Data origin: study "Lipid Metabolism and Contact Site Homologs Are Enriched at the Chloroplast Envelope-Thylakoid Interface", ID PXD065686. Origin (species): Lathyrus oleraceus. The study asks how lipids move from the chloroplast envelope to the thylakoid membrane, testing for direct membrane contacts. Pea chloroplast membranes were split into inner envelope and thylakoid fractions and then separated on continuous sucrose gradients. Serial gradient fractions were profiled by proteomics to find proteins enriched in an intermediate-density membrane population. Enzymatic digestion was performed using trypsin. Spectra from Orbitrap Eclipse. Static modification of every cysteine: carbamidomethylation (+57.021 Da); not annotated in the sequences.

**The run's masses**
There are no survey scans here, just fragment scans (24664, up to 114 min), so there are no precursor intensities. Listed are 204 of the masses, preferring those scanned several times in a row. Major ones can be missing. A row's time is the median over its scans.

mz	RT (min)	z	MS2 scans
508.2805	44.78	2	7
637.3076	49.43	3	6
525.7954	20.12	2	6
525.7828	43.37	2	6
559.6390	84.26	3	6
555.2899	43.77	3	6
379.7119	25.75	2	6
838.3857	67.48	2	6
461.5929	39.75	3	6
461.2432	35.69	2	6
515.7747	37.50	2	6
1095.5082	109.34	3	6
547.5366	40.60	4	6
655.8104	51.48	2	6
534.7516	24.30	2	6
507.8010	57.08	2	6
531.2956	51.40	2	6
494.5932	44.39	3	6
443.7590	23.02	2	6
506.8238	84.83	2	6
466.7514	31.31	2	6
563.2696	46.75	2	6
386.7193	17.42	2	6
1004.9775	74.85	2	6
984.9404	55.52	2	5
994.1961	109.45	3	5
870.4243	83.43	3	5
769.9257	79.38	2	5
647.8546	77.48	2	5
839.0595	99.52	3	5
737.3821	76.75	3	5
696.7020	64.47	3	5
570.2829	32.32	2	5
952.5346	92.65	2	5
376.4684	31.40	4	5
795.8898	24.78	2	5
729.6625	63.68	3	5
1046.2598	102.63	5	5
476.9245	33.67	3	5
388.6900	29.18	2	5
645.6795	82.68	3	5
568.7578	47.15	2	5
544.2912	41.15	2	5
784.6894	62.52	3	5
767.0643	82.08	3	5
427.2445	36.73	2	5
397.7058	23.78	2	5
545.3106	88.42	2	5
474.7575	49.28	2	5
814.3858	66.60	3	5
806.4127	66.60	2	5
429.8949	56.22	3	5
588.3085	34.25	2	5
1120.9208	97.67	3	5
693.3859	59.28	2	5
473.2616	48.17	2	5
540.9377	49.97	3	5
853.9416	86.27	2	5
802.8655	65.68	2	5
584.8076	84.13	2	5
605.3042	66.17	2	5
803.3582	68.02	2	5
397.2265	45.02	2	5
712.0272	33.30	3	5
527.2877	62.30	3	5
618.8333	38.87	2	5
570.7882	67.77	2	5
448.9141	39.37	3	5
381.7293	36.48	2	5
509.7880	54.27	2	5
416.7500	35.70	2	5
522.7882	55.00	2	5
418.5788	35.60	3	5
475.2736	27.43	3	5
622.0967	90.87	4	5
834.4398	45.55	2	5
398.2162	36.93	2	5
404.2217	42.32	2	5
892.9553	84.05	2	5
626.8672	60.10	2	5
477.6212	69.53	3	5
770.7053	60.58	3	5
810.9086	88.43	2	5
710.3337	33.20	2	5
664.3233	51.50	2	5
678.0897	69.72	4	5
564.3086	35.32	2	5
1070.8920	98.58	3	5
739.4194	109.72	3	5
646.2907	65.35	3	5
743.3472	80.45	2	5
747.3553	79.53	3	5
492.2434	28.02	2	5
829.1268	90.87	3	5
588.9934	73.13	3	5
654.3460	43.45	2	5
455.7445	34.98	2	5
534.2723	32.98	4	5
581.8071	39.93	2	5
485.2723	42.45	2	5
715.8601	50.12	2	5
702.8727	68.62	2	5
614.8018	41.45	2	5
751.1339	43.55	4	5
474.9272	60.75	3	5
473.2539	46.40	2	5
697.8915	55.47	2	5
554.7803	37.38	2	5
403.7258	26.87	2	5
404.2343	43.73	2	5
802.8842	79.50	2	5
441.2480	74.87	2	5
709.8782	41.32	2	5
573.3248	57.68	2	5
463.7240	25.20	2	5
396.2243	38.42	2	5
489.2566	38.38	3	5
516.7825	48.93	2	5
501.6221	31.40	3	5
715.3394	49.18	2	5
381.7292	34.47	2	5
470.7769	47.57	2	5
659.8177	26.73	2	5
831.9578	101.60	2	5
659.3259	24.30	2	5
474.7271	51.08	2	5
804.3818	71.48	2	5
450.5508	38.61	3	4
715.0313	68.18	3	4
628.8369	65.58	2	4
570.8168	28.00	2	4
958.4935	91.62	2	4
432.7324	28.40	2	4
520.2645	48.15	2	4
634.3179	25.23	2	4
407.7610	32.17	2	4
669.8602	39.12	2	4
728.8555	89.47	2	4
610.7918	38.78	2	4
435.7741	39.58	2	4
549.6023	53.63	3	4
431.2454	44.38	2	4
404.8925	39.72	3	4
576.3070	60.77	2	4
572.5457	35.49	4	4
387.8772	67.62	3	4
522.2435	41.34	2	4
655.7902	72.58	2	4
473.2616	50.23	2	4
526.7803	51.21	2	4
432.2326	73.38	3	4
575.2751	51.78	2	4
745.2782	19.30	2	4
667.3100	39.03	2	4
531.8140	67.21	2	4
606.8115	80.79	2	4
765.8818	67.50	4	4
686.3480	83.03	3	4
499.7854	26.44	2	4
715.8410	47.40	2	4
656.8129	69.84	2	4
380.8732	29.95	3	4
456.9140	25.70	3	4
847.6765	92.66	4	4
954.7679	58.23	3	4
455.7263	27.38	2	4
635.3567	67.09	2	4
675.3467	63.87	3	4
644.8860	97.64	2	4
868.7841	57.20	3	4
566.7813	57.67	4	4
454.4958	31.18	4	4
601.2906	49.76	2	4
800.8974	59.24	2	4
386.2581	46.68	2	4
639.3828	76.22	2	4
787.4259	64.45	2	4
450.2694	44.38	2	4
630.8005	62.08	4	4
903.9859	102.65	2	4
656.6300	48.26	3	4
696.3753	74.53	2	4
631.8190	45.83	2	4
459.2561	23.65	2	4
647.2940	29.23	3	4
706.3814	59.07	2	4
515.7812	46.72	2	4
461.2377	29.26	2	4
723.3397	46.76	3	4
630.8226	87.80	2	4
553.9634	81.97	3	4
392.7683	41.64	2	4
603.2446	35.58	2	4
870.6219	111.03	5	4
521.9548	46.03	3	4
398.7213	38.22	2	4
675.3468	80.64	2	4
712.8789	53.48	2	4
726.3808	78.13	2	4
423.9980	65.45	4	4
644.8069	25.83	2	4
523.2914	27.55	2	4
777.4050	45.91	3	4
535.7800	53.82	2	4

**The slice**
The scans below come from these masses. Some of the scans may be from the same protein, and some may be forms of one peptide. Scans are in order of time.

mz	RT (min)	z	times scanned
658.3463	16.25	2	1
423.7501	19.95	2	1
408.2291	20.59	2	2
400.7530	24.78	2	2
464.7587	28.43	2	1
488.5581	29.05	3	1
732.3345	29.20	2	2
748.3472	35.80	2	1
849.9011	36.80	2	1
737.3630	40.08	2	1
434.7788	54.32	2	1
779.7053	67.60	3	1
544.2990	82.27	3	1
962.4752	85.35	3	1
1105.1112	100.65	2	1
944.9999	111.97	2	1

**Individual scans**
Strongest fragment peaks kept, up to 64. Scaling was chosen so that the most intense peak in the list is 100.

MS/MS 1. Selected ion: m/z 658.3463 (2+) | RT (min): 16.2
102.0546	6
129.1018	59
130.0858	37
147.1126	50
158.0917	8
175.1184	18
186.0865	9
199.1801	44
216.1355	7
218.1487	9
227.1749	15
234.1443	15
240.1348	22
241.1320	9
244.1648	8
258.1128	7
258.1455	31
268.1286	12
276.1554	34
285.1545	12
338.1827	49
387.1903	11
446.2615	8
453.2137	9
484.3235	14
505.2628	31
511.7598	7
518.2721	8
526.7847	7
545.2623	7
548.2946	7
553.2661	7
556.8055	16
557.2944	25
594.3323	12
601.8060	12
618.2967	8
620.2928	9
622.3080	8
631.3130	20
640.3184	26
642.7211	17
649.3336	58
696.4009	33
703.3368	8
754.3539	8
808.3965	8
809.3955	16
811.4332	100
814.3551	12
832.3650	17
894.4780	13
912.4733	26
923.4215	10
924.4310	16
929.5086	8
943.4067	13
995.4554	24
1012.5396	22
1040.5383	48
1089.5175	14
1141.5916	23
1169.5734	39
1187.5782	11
Peaks accounted for:
m/z 147.1126: y1
m/z 276.1554: y2
m/z 505.2628: y4
m/z 620.2928: y5
m/z 832.3650: y7
m/z 1089.5175: y9
m/z 545.2623: y9++
m/z 601.8060: y10++
m/z 227.1749: b2
m/z 484.3235: b4
m/z 696.4009: b6
m/z 811.4332: b7
m/z 912.4733: b8
m/z 1040.5383: b9
m/z 1169.5734: b10
m/z 129.1018: y1-H2O
m/z 130.0858: y1-NH3
m/z 258.1455: y2-H2O
m/z 387.1903: y3-NH3
m/z 814.3551: y7-H2O
m/z 894.4780: b8-H2O
m/z 511.7598: b9-H2O++
m/z 199.1801: a2
m/z 1012.5396: a9
m/z 1141.5916: a10
m/z 649.3336: precursor-H2O++
m/z 102.0546: imm. E
Possible identities:
  LITRPDDTQEK (confidence 99%)
Source protein: adenylate kinase (KIW84_010529, A0A9D5BE43)

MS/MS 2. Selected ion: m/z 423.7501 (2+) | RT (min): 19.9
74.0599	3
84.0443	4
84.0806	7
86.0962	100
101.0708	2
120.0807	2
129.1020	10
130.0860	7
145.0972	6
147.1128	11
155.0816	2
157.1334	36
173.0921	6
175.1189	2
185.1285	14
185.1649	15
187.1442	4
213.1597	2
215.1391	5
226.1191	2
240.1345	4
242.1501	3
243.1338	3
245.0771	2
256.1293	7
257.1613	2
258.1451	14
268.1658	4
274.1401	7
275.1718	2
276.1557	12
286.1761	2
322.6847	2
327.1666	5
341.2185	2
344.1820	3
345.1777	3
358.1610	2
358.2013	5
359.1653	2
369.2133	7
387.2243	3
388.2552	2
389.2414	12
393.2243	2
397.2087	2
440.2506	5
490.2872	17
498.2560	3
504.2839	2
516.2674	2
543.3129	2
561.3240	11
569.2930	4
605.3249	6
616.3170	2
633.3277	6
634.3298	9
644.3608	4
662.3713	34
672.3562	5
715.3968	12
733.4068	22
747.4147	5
Peaks accounted for:
m/z 147.1128: y1
m/z 276.1557: y2
m/z 389.2414: y3
m/z 490.2872: y4
m/z 561.3240: y5
m/z 662.3713: y6
m/z 733.4068: y7
m/z 185.1285: b2
m/z 286.1761: b3
m/z 129.1020: y1-H2O
m/z 130.0860: y1-NH3
m/z 258.1451: y2-H2O
m/z 543.3129: y5-H2O
m/z 644.3608: y6-H2O
m/z 322.6847: y6-H2O++
m/z 715.3968: y7-H2O
m/z 358.2013: y7-H2O++
m/z 268.1658: b3-H2O
m/z 440.2506: b5-H2O
m/z 157.1334: a2
m/z 145.0972: internal AT-CO
m/z 155.0816: internal AT-H2O
m/z 173.0921: internal AT
m/z 187.1442: internal TL-CO
m/z 215.1391: internal TL
m/z 243.1338: internal LE
m/z 256.1293: internal TAT-H2O
m/z 274.1401: internal TAT
m/z 344.1820: internal TLE
m/z 345.1777: internal ATAT
m/z 387.2243: internal TATL
m/z 74.0599: imm. T
m/z 84.0443: imm. E-H2O
m/z 84.0806: imm. K-NH3
m/z 86.0962: imm. L/I
Possible identities:
  LATATLEK (confidence 99%)
Source protein: Translocation and assembly module TamB C-terminal domain-containing protein (KIW84_060839, A0A9D4W2I9)

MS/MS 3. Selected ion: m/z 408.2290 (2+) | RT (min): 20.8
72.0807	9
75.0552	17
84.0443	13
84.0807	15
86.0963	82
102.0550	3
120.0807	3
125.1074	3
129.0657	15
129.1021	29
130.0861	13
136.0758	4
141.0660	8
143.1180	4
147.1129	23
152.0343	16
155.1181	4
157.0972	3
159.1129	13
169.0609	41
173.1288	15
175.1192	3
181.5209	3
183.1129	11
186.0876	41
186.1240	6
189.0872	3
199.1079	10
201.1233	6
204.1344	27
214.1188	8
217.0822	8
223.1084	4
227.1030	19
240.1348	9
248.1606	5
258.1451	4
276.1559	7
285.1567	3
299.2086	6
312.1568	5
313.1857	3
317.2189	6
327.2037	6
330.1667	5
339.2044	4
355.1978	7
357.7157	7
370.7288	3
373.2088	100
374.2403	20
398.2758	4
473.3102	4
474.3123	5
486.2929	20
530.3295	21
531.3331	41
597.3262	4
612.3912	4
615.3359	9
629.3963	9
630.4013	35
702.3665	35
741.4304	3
Peaks accounted for:
m/z 147.1129: y1
m/z 276.1559: y2
m/z 373.2088: y3
m/z 486.2929: y4
m/z 615.3359: y5
m/z 702.3665: y6
m/z 201.1233: b2
m/z 330.1667: b3
m/z 129.1021: y1-H2O
m/z 130.0861: y1-NH3
m/z 258.1451: y2-H2O
m/z 355.1978: y3-H2O
m/z 597.3262: y5-H2O
m/z 183.1129: b2-H2O
m/z 312.1568: b3-H2O
m/z 173.1288: a2
m/z 84.0443: imm. E-H2O
m/z 84.0807: imm. K-NH3
m/z 86.0963: imm. L/I
m/z 102.0550: imm. E
Possible identities:
  LSELPEK (confidence 99%)
Source protein: Ubiquitin-like protease family profile domain-containing protein (KIW84_061068, A0A9D4W1D4)
Looks chimeric with: GQVGVGLGK/2 at m/z 407.74, with b2 186.0876, y2 204.1344, b3 285.1567, y3 317.2189, y4 374.2403, y5 473.3102, y6 530.3295, y7 629.3963

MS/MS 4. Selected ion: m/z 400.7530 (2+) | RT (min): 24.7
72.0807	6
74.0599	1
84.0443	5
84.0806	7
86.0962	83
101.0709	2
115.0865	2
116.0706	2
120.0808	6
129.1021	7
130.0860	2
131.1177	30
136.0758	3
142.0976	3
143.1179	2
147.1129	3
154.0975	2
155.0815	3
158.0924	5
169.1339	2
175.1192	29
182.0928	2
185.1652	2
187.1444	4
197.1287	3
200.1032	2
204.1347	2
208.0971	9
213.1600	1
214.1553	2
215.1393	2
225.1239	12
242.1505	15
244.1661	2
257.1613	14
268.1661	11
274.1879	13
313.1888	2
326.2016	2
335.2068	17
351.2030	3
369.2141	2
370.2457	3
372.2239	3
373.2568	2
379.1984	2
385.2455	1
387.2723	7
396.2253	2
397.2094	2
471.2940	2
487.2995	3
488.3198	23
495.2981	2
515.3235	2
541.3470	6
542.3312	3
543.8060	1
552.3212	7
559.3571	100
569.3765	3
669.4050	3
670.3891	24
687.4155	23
Peaks accounted for:
m/z 175.1192: y1
m/z 274.1879: y2
m/z 387.2723: y3
m/z 488.3198: y4
m/z 559.3571: y5
m/z 687.4155: y6
m/z 242.1505: b2
m/z 313.1888: b3
m/z 158.0924: y1-NH3
m/z 257.1613: y2-NH3
m/z 370.2457: y3-NH3
m/z 471.2940: y4-NH3
m/z 541.3470: y5-H2O
m/z 542.3312: y5-NH3
m/z 669.4050: y6-H2O
m/z 670.3891: y6-NH3
m/z 335.2068: y6-H2O++
m/z 225.1239: b2-NH3
m/z 396.2253: b4-H2O
m/z 397.2094: b4-NH3
m/z 214.1553: a2
m/z 185.1652: internal IV-CO
m/z 187.1444: internal TI-CO
m/z 197.1287: internal TI-H2O
m/z 200.1032: internal QA
m/z 213.1600: internal IV
m/z 215.1393: internal TI
m/z 385.2455: internal ATIV
m/z 72.0807: imm. V
m/z 74.0599: imm. T
m/z 84.0443: imm. Q-NH3
m/z 86.0962: imm. L/I
m/z 101.0709: imm. Q
Possible identities:
  LQATIVR (confidence 99%)
Source protein: Translocation and assembly module TamB C-terminal domain-containing protein (KIW84_060839, A0A9D4W2I9)

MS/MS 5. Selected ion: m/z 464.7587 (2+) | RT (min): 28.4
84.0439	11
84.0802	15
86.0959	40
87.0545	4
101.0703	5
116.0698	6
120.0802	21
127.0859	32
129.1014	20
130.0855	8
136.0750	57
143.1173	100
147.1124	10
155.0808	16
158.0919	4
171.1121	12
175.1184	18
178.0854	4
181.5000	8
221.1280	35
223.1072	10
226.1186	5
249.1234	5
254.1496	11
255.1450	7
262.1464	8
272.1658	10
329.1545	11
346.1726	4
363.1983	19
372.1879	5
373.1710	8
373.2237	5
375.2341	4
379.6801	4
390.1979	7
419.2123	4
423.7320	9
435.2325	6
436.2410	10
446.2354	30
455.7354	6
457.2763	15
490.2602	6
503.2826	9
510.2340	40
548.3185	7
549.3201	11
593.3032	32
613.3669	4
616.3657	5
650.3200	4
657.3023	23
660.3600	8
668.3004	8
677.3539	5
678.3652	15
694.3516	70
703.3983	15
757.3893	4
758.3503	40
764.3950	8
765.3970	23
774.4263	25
Peaks accounted for:
m/z 147.1124: y1
m/z 390.1979: y3
m/z 503.2826: y4
m/z 616.3657: y5
m/z 703.3983: y6
m/z 774.4263: y7
m/z 155.0808: b2
m/z 226.1186: b3
m/z 129.1014: y1-H2O
m/z 130.0855: y1-NH3
m/z 372.1879: y3-H2O
m/z 373.1710: y3-NH3
m/z 764.3950: b8-H2O
m/z 127.0859: a2
m/z 84.0439: imm. Q-NH3
m/z 84.0802: imm. K-NH3
m/z 86.0959: imm. L/I
m/z 101.0703: imm. Q
Possible identities:
  GPASLIQDK (confidence 99%)
Source protein: adenylate kinase (KIW84_010529, A0A9D5BE43)

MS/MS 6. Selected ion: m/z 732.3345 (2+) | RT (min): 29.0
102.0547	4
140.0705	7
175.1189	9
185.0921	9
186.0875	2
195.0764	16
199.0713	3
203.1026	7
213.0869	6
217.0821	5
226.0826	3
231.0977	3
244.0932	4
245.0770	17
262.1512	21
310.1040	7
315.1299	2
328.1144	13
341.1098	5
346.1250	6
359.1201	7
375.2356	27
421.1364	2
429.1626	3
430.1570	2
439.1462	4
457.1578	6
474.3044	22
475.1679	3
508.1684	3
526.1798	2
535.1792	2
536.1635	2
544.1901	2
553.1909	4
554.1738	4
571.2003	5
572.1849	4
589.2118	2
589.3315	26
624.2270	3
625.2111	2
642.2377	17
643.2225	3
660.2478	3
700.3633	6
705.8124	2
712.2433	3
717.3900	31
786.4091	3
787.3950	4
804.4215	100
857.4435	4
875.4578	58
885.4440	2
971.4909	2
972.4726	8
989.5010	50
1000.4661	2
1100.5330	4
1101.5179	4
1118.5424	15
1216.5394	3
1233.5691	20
Peaks accounted for:
m/z 175.1189: y1
m/z 262.1512: y2
m/z 375.2356: y3
m/z 474.3044: y4
m/z 589.3315: y5
m/z 717.3900: y6
m/z 804.4215: y7
m/z 875.4578: y8
m/z 989.5010: y9
m/z 1118.5424: y10
m/z 1233.5691: y11
m/z 231.0977: b2
m/z 346.1250: b3
m/z 475.1679: b4
m/z 589.2118: b5
m/z 660.2478: b6
m/z 700.3633: y6-NH3
m/z 786.4091: y7-H2O
m/z 787.3950: y7-NH3
m/z 857.4435: y8-H2O
m/z 971.4909: y9-H2O
m/z 972.4726: y9-NH3
m/z 1100.5330: y10-H2O
m/z 1101.5179: y10-NH3
m/z 1216.5394: y11-NH3
m/z 213.0869: b2-H2O
m/z 328.1144: b3-H2O
m/z 457.1578: b4-H2O
m/z 571.2003: b5-H2O
m/z 572.1849: b5-NH3
m/z 642.2377: b6-H2O
m/z 643.2225: b6-NH3
m/z 102.0547: a1
m/z 203.1026: a2
m/z 186.0875: internal NA
m/z 199.0713: internal TD-H2O
m/z 217.0821: internal TD
m/z 226.0826: internal EN-H2O
m/z 244.0932: internal EN
m/z 245.0770: internal DE
m/z 315.1299: internal ENA
m/z 341.1098: internal DEN-H2O
m/z 359.1201: internal DEN
m/z 430.1570: internal DENA
Possible identities:
  ETDENASQDVLSR (confidence 99%)
Source protein: Ubiquitin-like protease family profile domain-containing protein (KIW84_061068, A0A9D4W1D4)

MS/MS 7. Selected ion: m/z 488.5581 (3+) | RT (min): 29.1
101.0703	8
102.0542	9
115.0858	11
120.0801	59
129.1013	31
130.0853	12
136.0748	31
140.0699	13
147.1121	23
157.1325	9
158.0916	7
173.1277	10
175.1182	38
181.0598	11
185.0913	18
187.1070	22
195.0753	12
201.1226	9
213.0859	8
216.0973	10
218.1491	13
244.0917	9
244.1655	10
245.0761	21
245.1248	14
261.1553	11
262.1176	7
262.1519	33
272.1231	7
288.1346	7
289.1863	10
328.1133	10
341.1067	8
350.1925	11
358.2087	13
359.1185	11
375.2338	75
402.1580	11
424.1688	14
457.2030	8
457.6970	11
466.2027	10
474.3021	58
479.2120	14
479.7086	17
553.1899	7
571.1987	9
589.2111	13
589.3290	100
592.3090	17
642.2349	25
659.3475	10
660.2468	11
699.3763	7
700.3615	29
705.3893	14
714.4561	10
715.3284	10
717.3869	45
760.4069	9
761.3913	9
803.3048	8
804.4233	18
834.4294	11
Same neutral mass as scan 6, in a different charge state and at about the same time. Recurring here: that scan's b6, y1, y2, y3, y4, y5, y6 and y7.
Peaks accounted for:
m/z 175.1182: y1
m/z 262.1519: y2
m/z 375.2338: y3
m/z 474.3021: y4
m/z 589.3290: y5
m/z 717.3869: y6
m/z 804.4233: y7
m/z 589.2111: b5
m/z 660.2468: b6
m/z 158.0916: y1-NH3
m/z 245.1248: y2-NH3
m/z 358.2087: y3-NH3
m/z 699.3763: y6-H2O
m/z 700.3615: y6-NH3
m/z 350.1925: y6-H2O++
m/z 213.0859: b2-H2O
m/z 328.1133: b3-H2O
m/z 571.1987: b5-H2O
m/z 642.2349: b6-H2O
m/z 102.0542: a1
m/z 173.1277: internal LS-CO
m/z 201.1226: internal LS
m/z 216.0973: internal SQ
m/z 244.0917: internal EN
m/z 245.0761: internal DE
m/z 341.1067: internal DEN-H2O
m/z 359.1185: internal DEN
m/z 402.1580: internal ENAS
m/z 101.0703: imm. Q
Possible identities:
  ETDENASQDVLSR (confidence 99%)
Source protein: Ubiquitin-like protease family profile domain-containing protein (KIW84_061068, A0A9D4W1D4)

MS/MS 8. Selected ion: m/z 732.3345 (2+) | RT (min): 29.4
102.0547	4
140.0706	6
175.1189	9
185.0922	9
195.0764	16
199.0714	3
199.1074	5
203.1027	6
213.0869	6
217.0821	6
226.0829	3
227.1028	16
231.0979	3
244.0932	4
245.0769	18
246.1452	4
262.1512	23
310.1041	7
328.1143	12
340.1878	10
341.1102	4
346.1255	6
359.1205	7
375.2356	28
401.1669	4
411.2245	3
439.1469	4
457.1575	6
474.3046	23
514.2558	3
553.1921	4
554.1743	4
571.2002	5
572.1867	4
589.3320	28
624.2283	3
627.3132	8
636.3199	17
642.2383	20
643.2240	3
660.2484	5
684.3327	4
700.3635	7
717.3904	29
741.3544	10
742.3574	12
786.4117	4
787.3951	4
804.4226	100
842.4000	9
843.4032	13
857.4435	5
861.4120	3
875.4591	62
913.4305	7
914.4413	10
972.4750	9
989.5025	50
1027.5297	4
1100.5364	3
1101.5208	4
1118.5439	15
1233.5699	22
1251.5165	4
The same precursor as scan 6 and at about the same time. The peaks in common include that scan's y4, y5, y6, y7, y8, y9, y10 and y11.
Peaks accounted for:
m/z 175.1189: y1
m/z 262.1512: y2
m/z 375.2356: y3
m/z 474.3046: y4
m/z 589.3320: y5
m/z 717.3904: y6
m/z 804.4226: y7
m/z 875.4591: y8
m/z 989.5025: y9
m/z 1118.5439: y10
m/z 1233.5699: y11
m/z 231.0979: b2
m/z 346.1255: b3
m/z 660.2484: b6
m/z 700.3635: y6-NH3
m/z 786.4117: y7-H2O
m/z 787.3951: y7-NH3
m/z 857.4435: y8-H2O
m/z 972.4750: y9-NH3
m/z 1100.5364: y10-H2O
m/z 1101.5208: y10-NH3
m/z 213.0869: b2-H2O
m/z 328.1143: b3-H2O
m/z 457.1575: b4-H2O
m/z 571.2002: b5-H2O
m/z 572.1867: b5-NH3
m/z 642.2383: b6-H2O
m/z 643.2240: b6-NH3
m/z 102.0547: a1
m/z 203.1027: a2
m/z 199.0714: internal TD-H2O
m/z 217.0821: internal TD
m/z 226.0829: internal EN-H2O
m/z 244.0932: internal EN
m/z 245.0769: internal DE
m/z 341.1102: internal DEN-H2O
m/z 359.1205: internal DEN
Possible identities:
  ETDENASQDVLSR (confidence 99%)
Source protein: Ubiquitin-like protease family profile domain-containing protein (KIW84_061068, A0A9D4W1D4)

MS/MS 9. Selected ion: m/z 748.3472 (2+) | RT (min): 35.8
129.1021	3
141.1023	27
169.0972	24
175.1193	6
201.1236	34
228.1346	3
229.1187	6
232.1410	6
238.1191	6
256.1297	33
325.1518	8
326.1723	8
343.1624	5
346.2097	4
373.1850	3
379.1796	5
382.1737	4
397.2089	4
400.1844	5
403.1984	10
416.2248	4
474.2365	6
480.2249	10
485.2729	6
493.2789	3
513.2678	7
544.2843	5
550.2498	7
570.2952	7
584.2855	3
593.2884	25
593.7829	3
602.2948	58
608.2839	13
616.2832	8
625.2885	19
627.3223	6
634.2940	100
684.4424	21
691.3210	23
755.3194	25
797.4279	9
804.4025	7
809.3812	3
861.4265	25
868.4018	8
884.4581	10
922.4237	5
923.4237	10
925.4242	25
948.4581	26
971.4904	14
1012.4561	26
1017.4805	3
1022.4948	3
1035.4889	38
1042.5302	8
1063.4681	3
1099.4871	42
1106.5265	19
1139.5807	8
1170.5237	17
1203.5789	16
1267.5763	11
Peaks accounted for:
m/z 175.1193: y1
m/z 232.1410: y2
m/z 379.1796: y3
m/z 480.2249: y4
m/z 608.2839: y5
m/z 755.3194: y6
m/z 868.4018: y7
m/z 925.4242: y8
m/z 1012.4561: y9
m/z 1099.4871: y10
m/z 550.2498: y10++
m/z 1170.5237: y11
m/z 1267.5763: y12
m/z 634.2940: y12++
m/z 229.1187: b2
m/z 326.1723: b3
m/z 397.2089: b4
m/z 416.2248: y4-CH4SO
m/z 544.2843: y5-CH4SO
m/z 691.3210: y6-CH4SO
m/z 804.4025: y7-CH4SO
m/z 861.4265: y8-CH4SO
m/z 948.4581: y9-CH4SO
m/z 1035.4889: y10-CH4SO
m/z 1106.5265: y11-CH4SO
m/z 1203.5789: y12-CH4SO
m/z 602.2948: y12-CH4SO++
m/z 625.2885: y12-H2O++
m/z 201.1236: a2
m/z 141.1023: internal PA-CO
m/z 169.0972: internal PA
m/z 238.1191: internal PAS-H2O
m/z 256.1297: internal PAS
m/z 343.1624: internal PASS
m/z 400.1844: internal PASSG
m/z 513.2678: internal PASSGI
Possible identities:
  DLPASSGIM[Oxidation]QTM[Oxidation]GR (confidence 99%)
Source protein: adenylate kinase (KIW84_010529, A0A9D5BE43)

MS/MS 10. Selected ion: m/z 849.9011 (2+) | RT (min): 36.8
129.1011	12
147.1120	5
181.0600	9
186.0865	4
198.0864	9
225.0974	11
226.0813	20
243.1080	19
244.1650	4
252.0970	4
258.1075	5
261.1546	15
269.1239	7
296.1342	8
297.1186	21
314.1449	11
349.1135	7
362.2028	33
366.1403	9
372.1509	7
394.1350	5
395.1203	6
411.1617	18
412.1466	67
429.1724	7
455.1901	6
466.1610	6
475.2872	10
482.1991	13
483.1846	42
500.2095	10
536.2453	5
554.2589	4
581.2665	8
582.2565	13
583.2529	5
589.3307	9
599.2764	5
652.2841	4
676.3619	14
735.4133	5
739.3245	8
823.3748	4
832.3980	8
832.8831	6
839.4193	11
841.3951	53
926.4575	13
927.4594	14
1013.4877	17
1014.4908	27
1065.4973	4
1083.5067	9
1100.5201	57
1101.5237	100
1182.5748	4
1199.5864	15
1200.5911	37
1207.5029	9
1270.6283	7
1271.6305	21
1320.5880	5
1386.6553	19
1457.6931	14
Peaks accounted for:
m/z 147.1120: y1
m/z 261.1546: y2
m/z 362.2028: y3
m/z 475.2872: y4
m/z 589.3307: y5
m/z 676.3619: y6
m/z 839.4193: y7
m/z 926.4575: y8
m/z 1013.4877: y9
m/z 1100.5201: y10
m/z 1199.5864: y11
m/z 1270.6283: y12
m/z 243.1080: b2
m/z 314.1449: b3
m/z 429.1724: b4
m/z 500.2095: b5
m/z 599.2764: b6
m/z 129.1011: y1-H2O
m/z 225.0974: b2-H2O
m/z 226.0813: b2-NH3
m/z 296.1342: b3-H2O
m/z 297.1186: b3-NH3
m/z 411.1617: b4-H2O
m/z 412.1466: b4-NH3
m/z 482.1991: b5-H2O
m/z 483.1846: b5-NH3
m/z 581.2665: b6-H2O
m/z 582.2565: b6-NH3
m/z 186.0865: internal NA
m/z 258.1075: internal ADA
m/z 372.1509: internal NADA
m/z 927.4594: y8 M+1
Possible identities:
  QNADAVSSSYSNITNK (confidence 99%)
Source protein: adenylate kinase (KIW84_010529, A0A9D5BE43)

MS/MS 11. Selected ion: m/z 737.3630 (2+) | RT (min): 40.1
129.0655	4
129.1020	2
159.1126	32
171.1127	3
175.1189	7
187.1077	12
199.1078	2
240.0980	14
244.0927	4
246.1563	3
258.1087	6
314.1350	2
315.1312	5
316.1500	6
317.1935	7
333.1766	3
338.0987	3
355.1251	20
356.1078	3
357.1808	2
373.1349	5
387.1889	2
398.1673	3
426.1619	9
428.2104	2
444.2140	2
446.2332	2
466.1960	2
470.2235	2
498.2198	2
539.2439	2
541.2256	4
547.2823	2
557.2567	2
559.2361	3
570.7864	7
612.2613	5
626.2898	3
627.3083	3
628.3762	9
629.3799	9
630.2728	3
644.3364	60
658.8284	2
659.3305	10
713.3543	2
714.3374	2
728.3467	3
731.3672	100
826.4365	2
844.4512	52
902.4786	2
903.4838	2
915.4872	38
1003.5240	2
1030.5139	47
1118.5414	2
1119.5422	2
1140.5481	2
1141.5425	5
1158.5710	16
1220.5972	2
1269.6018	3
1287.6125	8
Peaks accounted for:
m/z 175.1189: y1
m/z 246.1563: y2
m/z 317.1935: y3
m/z 446.2332: y4
m/z 547.2823: y5
m/z 644.3364: y6
m/z 731.3672: y7
m/z 844.4512: y8
m/z 915.4872: y9
m/z 1030.5139: y10
m/z 1158.5710: y11
m/z 1287.6125: y12
m/z 187.1077: b2
m/z 316.1500: b3
m/z 559.2361: b5
m/z 630.2728: b6
m/z 627.3083: y6-NH3
m/z 713.3543: y7-H2O
m/z 714.3374: y7-NH3
m/z 357.1808: y7-H2O++
m/z 826.4365: y8-H2O
m/z 1141.5425: y11-NH3
m/z 570.7864: y11-H2O++
m/z 1269.6018: y12-H2O
m/z 541.2256: b5-H2O
m/z 612.2613: b6-H2O
m/z 159.1126: a2
m/z 171.1127: internal PT-CO
m/z 199.1078: internal PT
m/z 240.0980: internal EQ-H2O
m/z 244.0927: internal QD
m/z 258.1087: internal EQ
m/z 315.1312: internal QDA
m/z 355.1251: internal EQD-H2O
m/z 373.1349: internal EQD
m/z 387.1889: internal DALS
m/z 428.2104: internal QDAL
m/z 470.2235: internal PTEAA
Possible identities:
  SVEQDALSPTEAAR (confidence 99%)
Source protein: Translocation and assembly module TamB C-terminal domain-containing protein (KIW84_060839, A0A9D4W2I9)

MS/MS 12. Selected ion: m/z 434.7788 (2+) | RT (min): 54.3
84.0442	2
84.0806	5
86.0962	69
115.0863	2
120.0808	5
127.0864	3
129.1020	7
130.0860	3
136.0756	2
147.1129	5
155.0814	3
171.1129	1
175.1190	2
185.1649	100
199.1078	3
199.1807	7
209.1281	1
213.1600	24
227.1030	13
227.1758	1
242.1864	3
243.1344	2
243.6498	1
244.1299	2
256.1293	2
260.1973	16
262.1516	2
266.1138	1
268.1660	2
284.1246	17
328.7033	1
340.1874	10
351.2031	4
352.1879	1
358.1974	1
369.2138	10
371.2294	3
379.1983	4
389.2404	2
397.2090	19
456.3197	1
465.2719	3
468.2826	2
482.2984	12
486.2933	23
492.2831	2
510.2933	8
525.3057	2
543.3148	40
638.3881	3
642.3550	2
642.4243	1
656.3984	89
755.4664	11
Peaks accounted for:
m/z 147.1129: y1
m/z 260.1973: y2
m/z 389.2404: y3
m/z 486.2933: y4
m/z 243.6498: y4++
m/z 543.3148: y5
m/z 656.3984: y6
m/z 328.7033: y6++
m/z 755.4664: y7
m/z 213.1600: b2
m/z 129.1020: y1-H2O
m/z 130.0860: y1-NH3
m/z 242.1864: y2-H2O
m/z 371.2294: y3-H2O
m/z 468.2826: y4-H2O
m/z 525.3057: y5-H2O
m/z 638.3881: y6-H2O
m/z 185.1649: a2
m/z 127.0864: internal GP-CO
m/z 155.0814: internal GP
m/z 171.1129: internal LG
m/z 199.1078: internal PE-CO
m/z 227.1030: internal PE
m/z 243.1344: internal EL
m/z 266.1138: internal GPE-H2O
m/z 268.1660: internal LGP
m/z 284.1246: internal GPE
m/z 340.1874: internal PEL
m/z 397.2090: internal LGPE
m/z 84.0442: imm. E-H2O
m/z 84.0806: imm. K-NH3
m/z 86.0962: imm. L/I
Possible identities:
  LVLGPELK (confidence 99%)
Source protein: Translocation and assembly module TamB C-terminal domain-containing protein (KIW84_060839, A0A9D4W2I9)

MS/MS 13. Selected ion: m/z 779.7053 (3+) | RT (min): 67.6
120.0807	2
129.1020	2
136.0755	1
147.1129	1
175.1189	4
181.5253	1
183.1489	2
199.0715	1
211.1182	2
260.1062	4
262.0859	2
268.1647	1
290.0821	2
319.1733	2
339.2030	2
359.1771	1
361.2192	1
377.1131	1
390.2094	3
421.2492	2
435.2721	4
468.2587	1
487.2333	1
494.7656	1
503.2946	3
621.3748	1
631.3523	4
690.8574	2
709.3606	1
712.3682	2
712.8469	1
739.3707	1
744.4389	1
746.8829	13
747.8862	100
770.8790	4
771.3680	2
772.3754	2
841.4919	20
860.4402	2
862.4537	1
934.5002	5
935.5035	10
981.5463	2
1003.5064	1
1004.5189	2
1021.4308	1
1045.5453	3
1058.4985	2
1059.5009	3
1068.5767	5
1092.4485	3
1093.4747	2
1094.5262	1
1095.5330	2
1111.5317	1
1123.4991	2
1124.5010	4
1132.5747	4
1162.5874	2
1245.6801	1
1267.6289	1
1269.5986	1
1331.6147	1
Peaks accounted for:
m/z 175.1189: y1
m/z 319.1733: y3
m/z 390.2094: y4
m/z 503.2946: y5
m/z 631.3523: y6
m/z 744.4389: y7
m/z 841.4919: y8
m/z 421.2492: y8++
m/z 494.7656: y9++
m/z 1045.5453: y10
m/z 1132.5747: y11
m/z 260.1062: b2
m/z 359.1771: b3
m/z 487.2333: b4
m/z 1092.4485: b11
m/z 981.5463: y10-CH4SO
m/z 1068.5767: y11-CH4SO
m/z 339.2030: internal PLQ
Possible identities:
  VCVQGSM[Oxidation]GEGALSGM[Oxidation]PLQLAGSR (confidence 99%)
Source protein: adenylate kinase (KIW84_010529, A0A9D5BE43)

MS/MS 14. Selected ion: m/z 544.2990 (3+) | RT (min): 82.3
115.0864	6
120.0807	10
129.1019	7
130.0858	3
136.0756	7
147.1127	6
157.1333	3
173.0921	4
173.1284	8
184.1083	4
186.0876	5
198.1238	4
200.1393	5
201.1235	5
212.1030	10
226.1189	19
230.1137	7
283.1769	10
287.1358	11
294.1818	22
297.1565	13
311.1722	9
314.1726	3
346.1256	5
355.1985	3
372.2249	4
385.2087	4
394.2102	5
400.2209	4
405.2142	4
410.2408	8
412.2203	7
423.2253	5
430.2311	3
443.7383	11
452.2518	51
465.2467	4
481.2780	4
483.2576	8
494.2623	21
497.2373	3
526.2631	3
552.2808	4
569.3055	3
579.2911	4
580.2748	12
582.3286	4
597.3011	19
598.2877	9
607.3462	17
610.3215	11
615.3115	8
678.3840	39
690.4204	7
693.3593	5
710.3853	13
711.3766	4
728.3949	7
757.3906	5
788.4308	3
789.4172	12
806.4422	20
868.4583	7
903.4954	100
Peaks accounted for:
m/z 147.1127: y1
m/z 294.1818: y2
m/z 423.2253: y3
m/z 494.2623: y4
m/z 607.3462: y5
m/z 678.3840: y6
m/z 806.4422: y7
m/z 903.4954: y8
m/z 452.2518: y8++
m/z 230.1137: b3
m/z 430.2311: b5
m/z 615.3115: b7
m/z 728.3949: b8
m/z 129.1019: y1-H2O
m/z 130.0858: y1-NH3
m/z 405.2142: y3-H2O
m/z 788.4308: y7-H2O
m/z 789.4172: y7-NH3
m/z 443.7383: y8-NH3++
m/z 212.1030: b3-H2O
m/z 311.1722: b4-H2O
m/z 412.2203: b5-H2O
m/z 483.2576: b6-H2O
m/z 597.3011: b7-H2O
m/z 598.2877: b7-NH3
m/z 710.3853: b8-H2O
m/z 173.0921: internal TA
m/z 173.1284: internal TV-CO
m/z 186.0876: internal AN
m/z 198.1238: internal PQ-CO
m/z 201.1235: internal TV
m/z 226.1189: internal PQ
m/z 287.1358: internal TAN
m/z 297.1565: internal PQA
m/z 314.1726: internal IAE
m/z 385.2087: internal AIAE
m/z 400.2209: internal TANI
m/z 410.2408: internal IPQA
m/z 481.2780: internal PQAIA
m/z 610.3215: internal PQAIAE
m/z 120.0807: imm. F
Possible identities:
  AGTVTANIPQAIAEFK (confidence 99%)
Source protein: Ribosomal protein (KIW84_074861, A0A9D4VTE2)

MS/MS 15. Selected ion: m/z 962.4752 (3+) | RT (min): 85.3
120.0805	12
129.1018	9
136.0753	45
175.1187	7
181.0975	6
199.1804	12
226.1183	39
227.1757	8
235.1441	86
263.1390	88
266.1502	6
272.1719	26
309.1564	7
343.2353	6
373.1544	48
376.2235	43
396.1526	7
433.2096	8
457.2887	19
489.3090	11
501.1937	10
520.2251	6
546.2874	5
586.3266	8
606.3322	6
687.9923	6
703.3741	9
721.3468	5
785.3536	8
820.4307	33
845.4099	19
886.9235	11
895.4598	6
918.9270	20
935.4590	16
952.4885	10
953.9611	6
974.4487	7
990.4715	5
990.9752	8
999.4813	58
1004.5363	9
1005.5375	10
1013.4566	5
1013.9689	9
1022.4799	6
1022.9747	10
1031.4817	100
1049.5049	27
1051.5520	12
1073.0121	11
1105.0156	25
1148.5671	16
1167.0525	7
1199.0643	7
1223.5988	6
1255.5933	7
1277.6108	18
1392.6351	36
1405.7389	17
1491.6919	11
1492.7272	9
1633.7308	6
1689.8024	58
Peaks accounted for:
m/z 175.1187: y1
m/z 272.1719: y2
m/z 457.2887: y4
m/z 586.3266: y5
m/z 820.4307: y7
m/z 935.4590: y8
m/z 1049.5049: y9
m/z 1148.5671: y10
m/z 1277.6108: y11
m/z 1392.6351: y12
m/z 1491.6919: y13
m/z 1689.8024: y15
m/z 845.4099: y15++
m/z 918.9270: y16++
m/z 1031.4817: y18++
m/z 1105.0156: y19++
m/z 1199.0643: y21++
m/z 1255.5933: y22++
m/z 263.1390: b2
m/z 376.2235: b3
m/z 489.3090: b4
m/z 886.9235: y16-CH4SO++
m/z 974.4487: y17-NH3++
m/z 999.4813: y18-CH4SO++
m/z 1022.4799: y18-H2O++
m/z 1022.9747: y18-NH3++
m/z 1073.0121: y19-CH4SO++
m/z 1167.0525: y21-CH4SO++
m/z 1223.5988: y22-CH4SO++
m/z 235.1441: a2
m/z 199.1804: internal IL-CO
m/z 226.1183: internal PQ
m/z 227.1757: internal IL
m/z 373.1544: internal PQM[Oxidation]
m/z 433.2096: internal STFP
m/z 520.2251: internal FPQM[Oxidation]
m/z 120.0805: imm. F
m/z 136.0753: imm. Y
Possible identities:
  YVILSTFPQM[Oxidation]PTVDEVNDSFEGKPR (confidence 99%)
Source protein: adenylate kinase (KIW84_010529, A0A9D5BE43)

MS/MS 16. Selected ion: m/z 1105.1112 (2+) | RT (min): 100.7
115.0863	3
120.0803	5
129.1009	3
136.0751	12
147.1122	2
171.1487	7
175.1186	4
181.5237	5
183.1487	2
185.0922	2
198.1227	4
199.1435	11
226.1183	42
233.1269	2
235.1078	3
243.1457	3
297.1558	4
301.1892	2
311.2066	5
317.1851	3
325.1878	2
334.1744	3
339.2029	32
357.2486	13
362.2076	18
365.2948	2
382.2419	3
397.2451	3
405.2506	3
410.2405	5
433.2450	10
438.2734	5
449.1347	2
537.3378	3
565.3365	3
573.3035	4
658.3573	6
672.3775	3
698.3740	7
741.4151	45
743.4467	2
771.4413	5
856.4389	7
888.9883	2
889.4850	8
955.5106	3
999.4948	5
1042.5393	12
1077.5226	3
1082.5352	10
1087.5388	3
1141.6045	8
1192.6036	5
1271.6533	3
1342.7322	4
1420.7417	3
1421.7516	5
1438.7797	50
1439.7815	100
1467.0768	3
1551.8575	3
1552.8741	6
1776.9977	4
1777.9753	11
Peaks accounted for:
m/z 147.1122: y1
m/z 357.2486: y3
m/z 741.4151: y7
m/z 856.4389: y8
m/z 1042.5393: y10
m/z 1141.6045: y11
m/z 1438.7797: y14
m/z 1551.8575: y15
m/z 1776.9977: y17
m/z 888.9883: y17++
m/z 199.1435: b2
m/z 362.2076: b3
m/z 433.2450: b4
m/z 658.3573: b6
m/z 771.4413: b7
m/z 955.5106: b9
m/z 129.1009: y1-H2O
m/z 1420.7417: y14-H2O
m/z 1421.7516: y14-NH3
m/z 171.1487: a2
m/z 405.2506: a4
m/z 743.4467: a7
m/z 185.0922: internal PS
m/z 198.1227: internal PQ-CO
m/z 226.1183: internal PQ
m/z 235.1078: internal YA
m/z 297.1558: internal APQ
m/z 334.1744: internal VYA
m/z 339.2029: internal PQI
m/z 397.2451: internal PSLV
m/z 410.2405: internal APQI
m/z 136.0751: imm. Y
m/z 1552.8741: y15 M+1
Possible identities:
  VVYAPQIPSLVSVDPTADPLK (confidence 99%)
Source protein: Translocation and assembly module TamB C-terminal domain-containing protein (KIW84_060839, A0A9D4W2I9)

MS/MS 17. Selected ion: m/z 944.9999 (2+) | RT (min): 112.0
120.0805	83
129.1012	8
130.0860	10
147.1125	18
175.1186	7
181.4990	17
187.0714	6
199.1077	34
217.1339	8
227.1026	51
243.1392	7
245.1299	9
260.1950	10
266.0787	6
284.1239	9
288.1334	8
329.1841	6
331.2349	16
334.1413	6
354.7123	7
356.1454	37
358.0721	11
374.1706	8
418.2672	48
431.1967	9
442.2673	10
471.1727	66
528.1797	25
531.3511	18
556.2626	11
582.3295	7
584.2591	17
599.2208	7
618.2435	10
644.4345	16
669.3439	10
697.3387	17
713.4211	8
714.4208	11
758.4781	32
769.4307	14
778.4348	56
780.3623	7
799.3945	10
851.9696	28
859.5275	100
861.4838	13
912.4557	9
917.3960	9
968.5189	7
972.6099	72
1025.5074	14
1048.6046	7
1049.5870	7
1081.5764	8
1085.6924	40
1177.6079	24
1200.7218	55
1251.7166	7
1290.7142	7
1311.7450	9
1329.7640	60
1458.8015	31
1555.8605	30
Peaks accounted for:
m/z 147.1125: y1
m/z 260.1950: y2
m/z 331.2349: y3
m/z 418.2672: y4
m/z 531.3511: y5
m/z 644.4345: y6
m/z 758.4781: y7
m/z 859.5275: y8
m/z 972.6099: y9
m/z 1085.6924: y10
m/z 1200.7218: y11
m/z 1329.7640: y12
m/z 1458.8015: y13
m/z 1555.8605: y14
m/z 778.4348: y14++
m/z 851.9696: y15++
m/z 187.0714: b2
m/z 334.1413: b3
m/z 431.1967: b4
m/z 917.3960: b8
m/z 129.1012: y1-H2O
m/z 130.0860: y1-NH3
m/z 1311.7450: y12-H2O
m/z 769.4307: y14-H2O++
m/z 199.1077: internal PE-CO
m/z 217.1339: internal FP-CO
m/z 227.1026: internal PE
m/z 245.1299: internal FP
m/z 329.1841: internal LTN
m/z 356.1454: internal PEE
m/z 374.1706: internal FPE
m/z 442.2673: internal LLTN
m/z 471.1727: internal PEED
m/z 584.2591: internal PEEDL
m/z 697.3387: internal PEEDLL
m/z 120.0805: imm. F
Possible identities:
  ADFPEEDLLTNLLSAIK (confidence 99%)
Source protein: Ribosomal protein (KIW84_074861, A0A9D4VTE2)

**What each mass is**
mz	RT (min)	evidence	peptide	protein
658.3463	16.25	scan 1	LITRPDDTQEK	adenylate kinase (A0A9D5BE43)
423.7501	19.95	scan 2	LATATLEK	Translocation and assembly module TamB C-terminal domain-containing protein (A0A9D4W2I9)
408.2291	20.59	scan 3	LSELPEK	Ubiquitin-like protease family profile domain-containing protein (A0A9D4W1D4)
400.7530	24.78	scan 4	LQATIVR	Translocation and assembly module TamB C-terminal domain-containing protein (A0A9D4W2I9)
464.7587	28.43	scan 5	GPASLIQDK	adenylate kinase (A0A9D5BE43)
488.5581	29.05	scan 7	ETDENASQDVLSR	Ubiquitin-like protease family profile domain-containing protein (A0A9D4W1D4)
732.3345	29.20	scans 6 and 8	ETDENASQDVLSR	Ubiquitin-like protease family profile domain-containing protein (A0A9D4W1D4)
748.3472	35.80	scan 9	DLPASSGIM[Oxidation]QTM[Oxidation]GR	adenylate kinase (A0A9D5BE43)
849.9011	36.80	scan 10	QNADAVSSSYSNITNK	adenylate kinase (A0A9D5BE43)
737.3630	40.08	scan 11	SVEQDALSPTEAAR	Translocation and assembly module TamB C-terminal domain-containing protein (A0A9D4W2I9)
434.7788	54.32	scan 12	LVLGPELK	Translocation and assembly module TamB C-terminal domain-containing protein (A0A9D4W2I9)
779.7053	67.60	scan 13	VCVQGSM[Oxidation]GEGALSGM[Oxidation]PLQLAGSR	adenylate kinase (A0A9D5BE43)
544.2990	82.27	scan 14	AGTVTANIPQAIAEFK	Ribosomal protein (A0A9D4VTE2)
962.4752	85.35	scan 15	YVILSTFPQM[Oxidation]PTVDEVNDSFEGKPR	adenylate kinase (A0A9D5BE43)
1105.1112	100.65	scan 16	VVYAPQIPSLVSVDPTADPLK	Translocation and assembly module TamB C-terminal domain-containing protein (A0A9D4W2I9)
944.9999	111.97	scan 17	ADFPEEDLLTNLLSAIK	Ribosomal protein (A0A9D4VTE2)

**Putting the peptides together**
- Scans 1, 5, 9, 10, 13 and 15: 6 peptides of adenylate kinase (KIW84_010529, A0A9D5BE43). These scans cover residues 225-235, 245-260, 302-310, 391-413, 486-499 and 554-578 of its 595 residues.
- Scans 2, 4, 11, 12 and 16: 5 peptides of Translocation and assembly module TamB C-terminal domain-containing protein (KIW84_060839, A0A9D4W2I9). These scans cover residues 1923-1930, 2029-2042, 2064-2071, 2089-2109 and 2129-2135 of its 2178 residues.
- Scans 3, 6, 7 and 8: 2 peptides of Ubiquitin-like protease family profile domain-containing protein (KIW84_061068, A0A9D4W1D4). These scans cover residues 74-86 and 160-166 of its 413 residues.
- Scans 14 and 17: 2 peptides of Ribosomal protein (KIW84_074861, A0A9D4VTE2). These scans cover residues 275-290 and 311-327 of its 370 residues.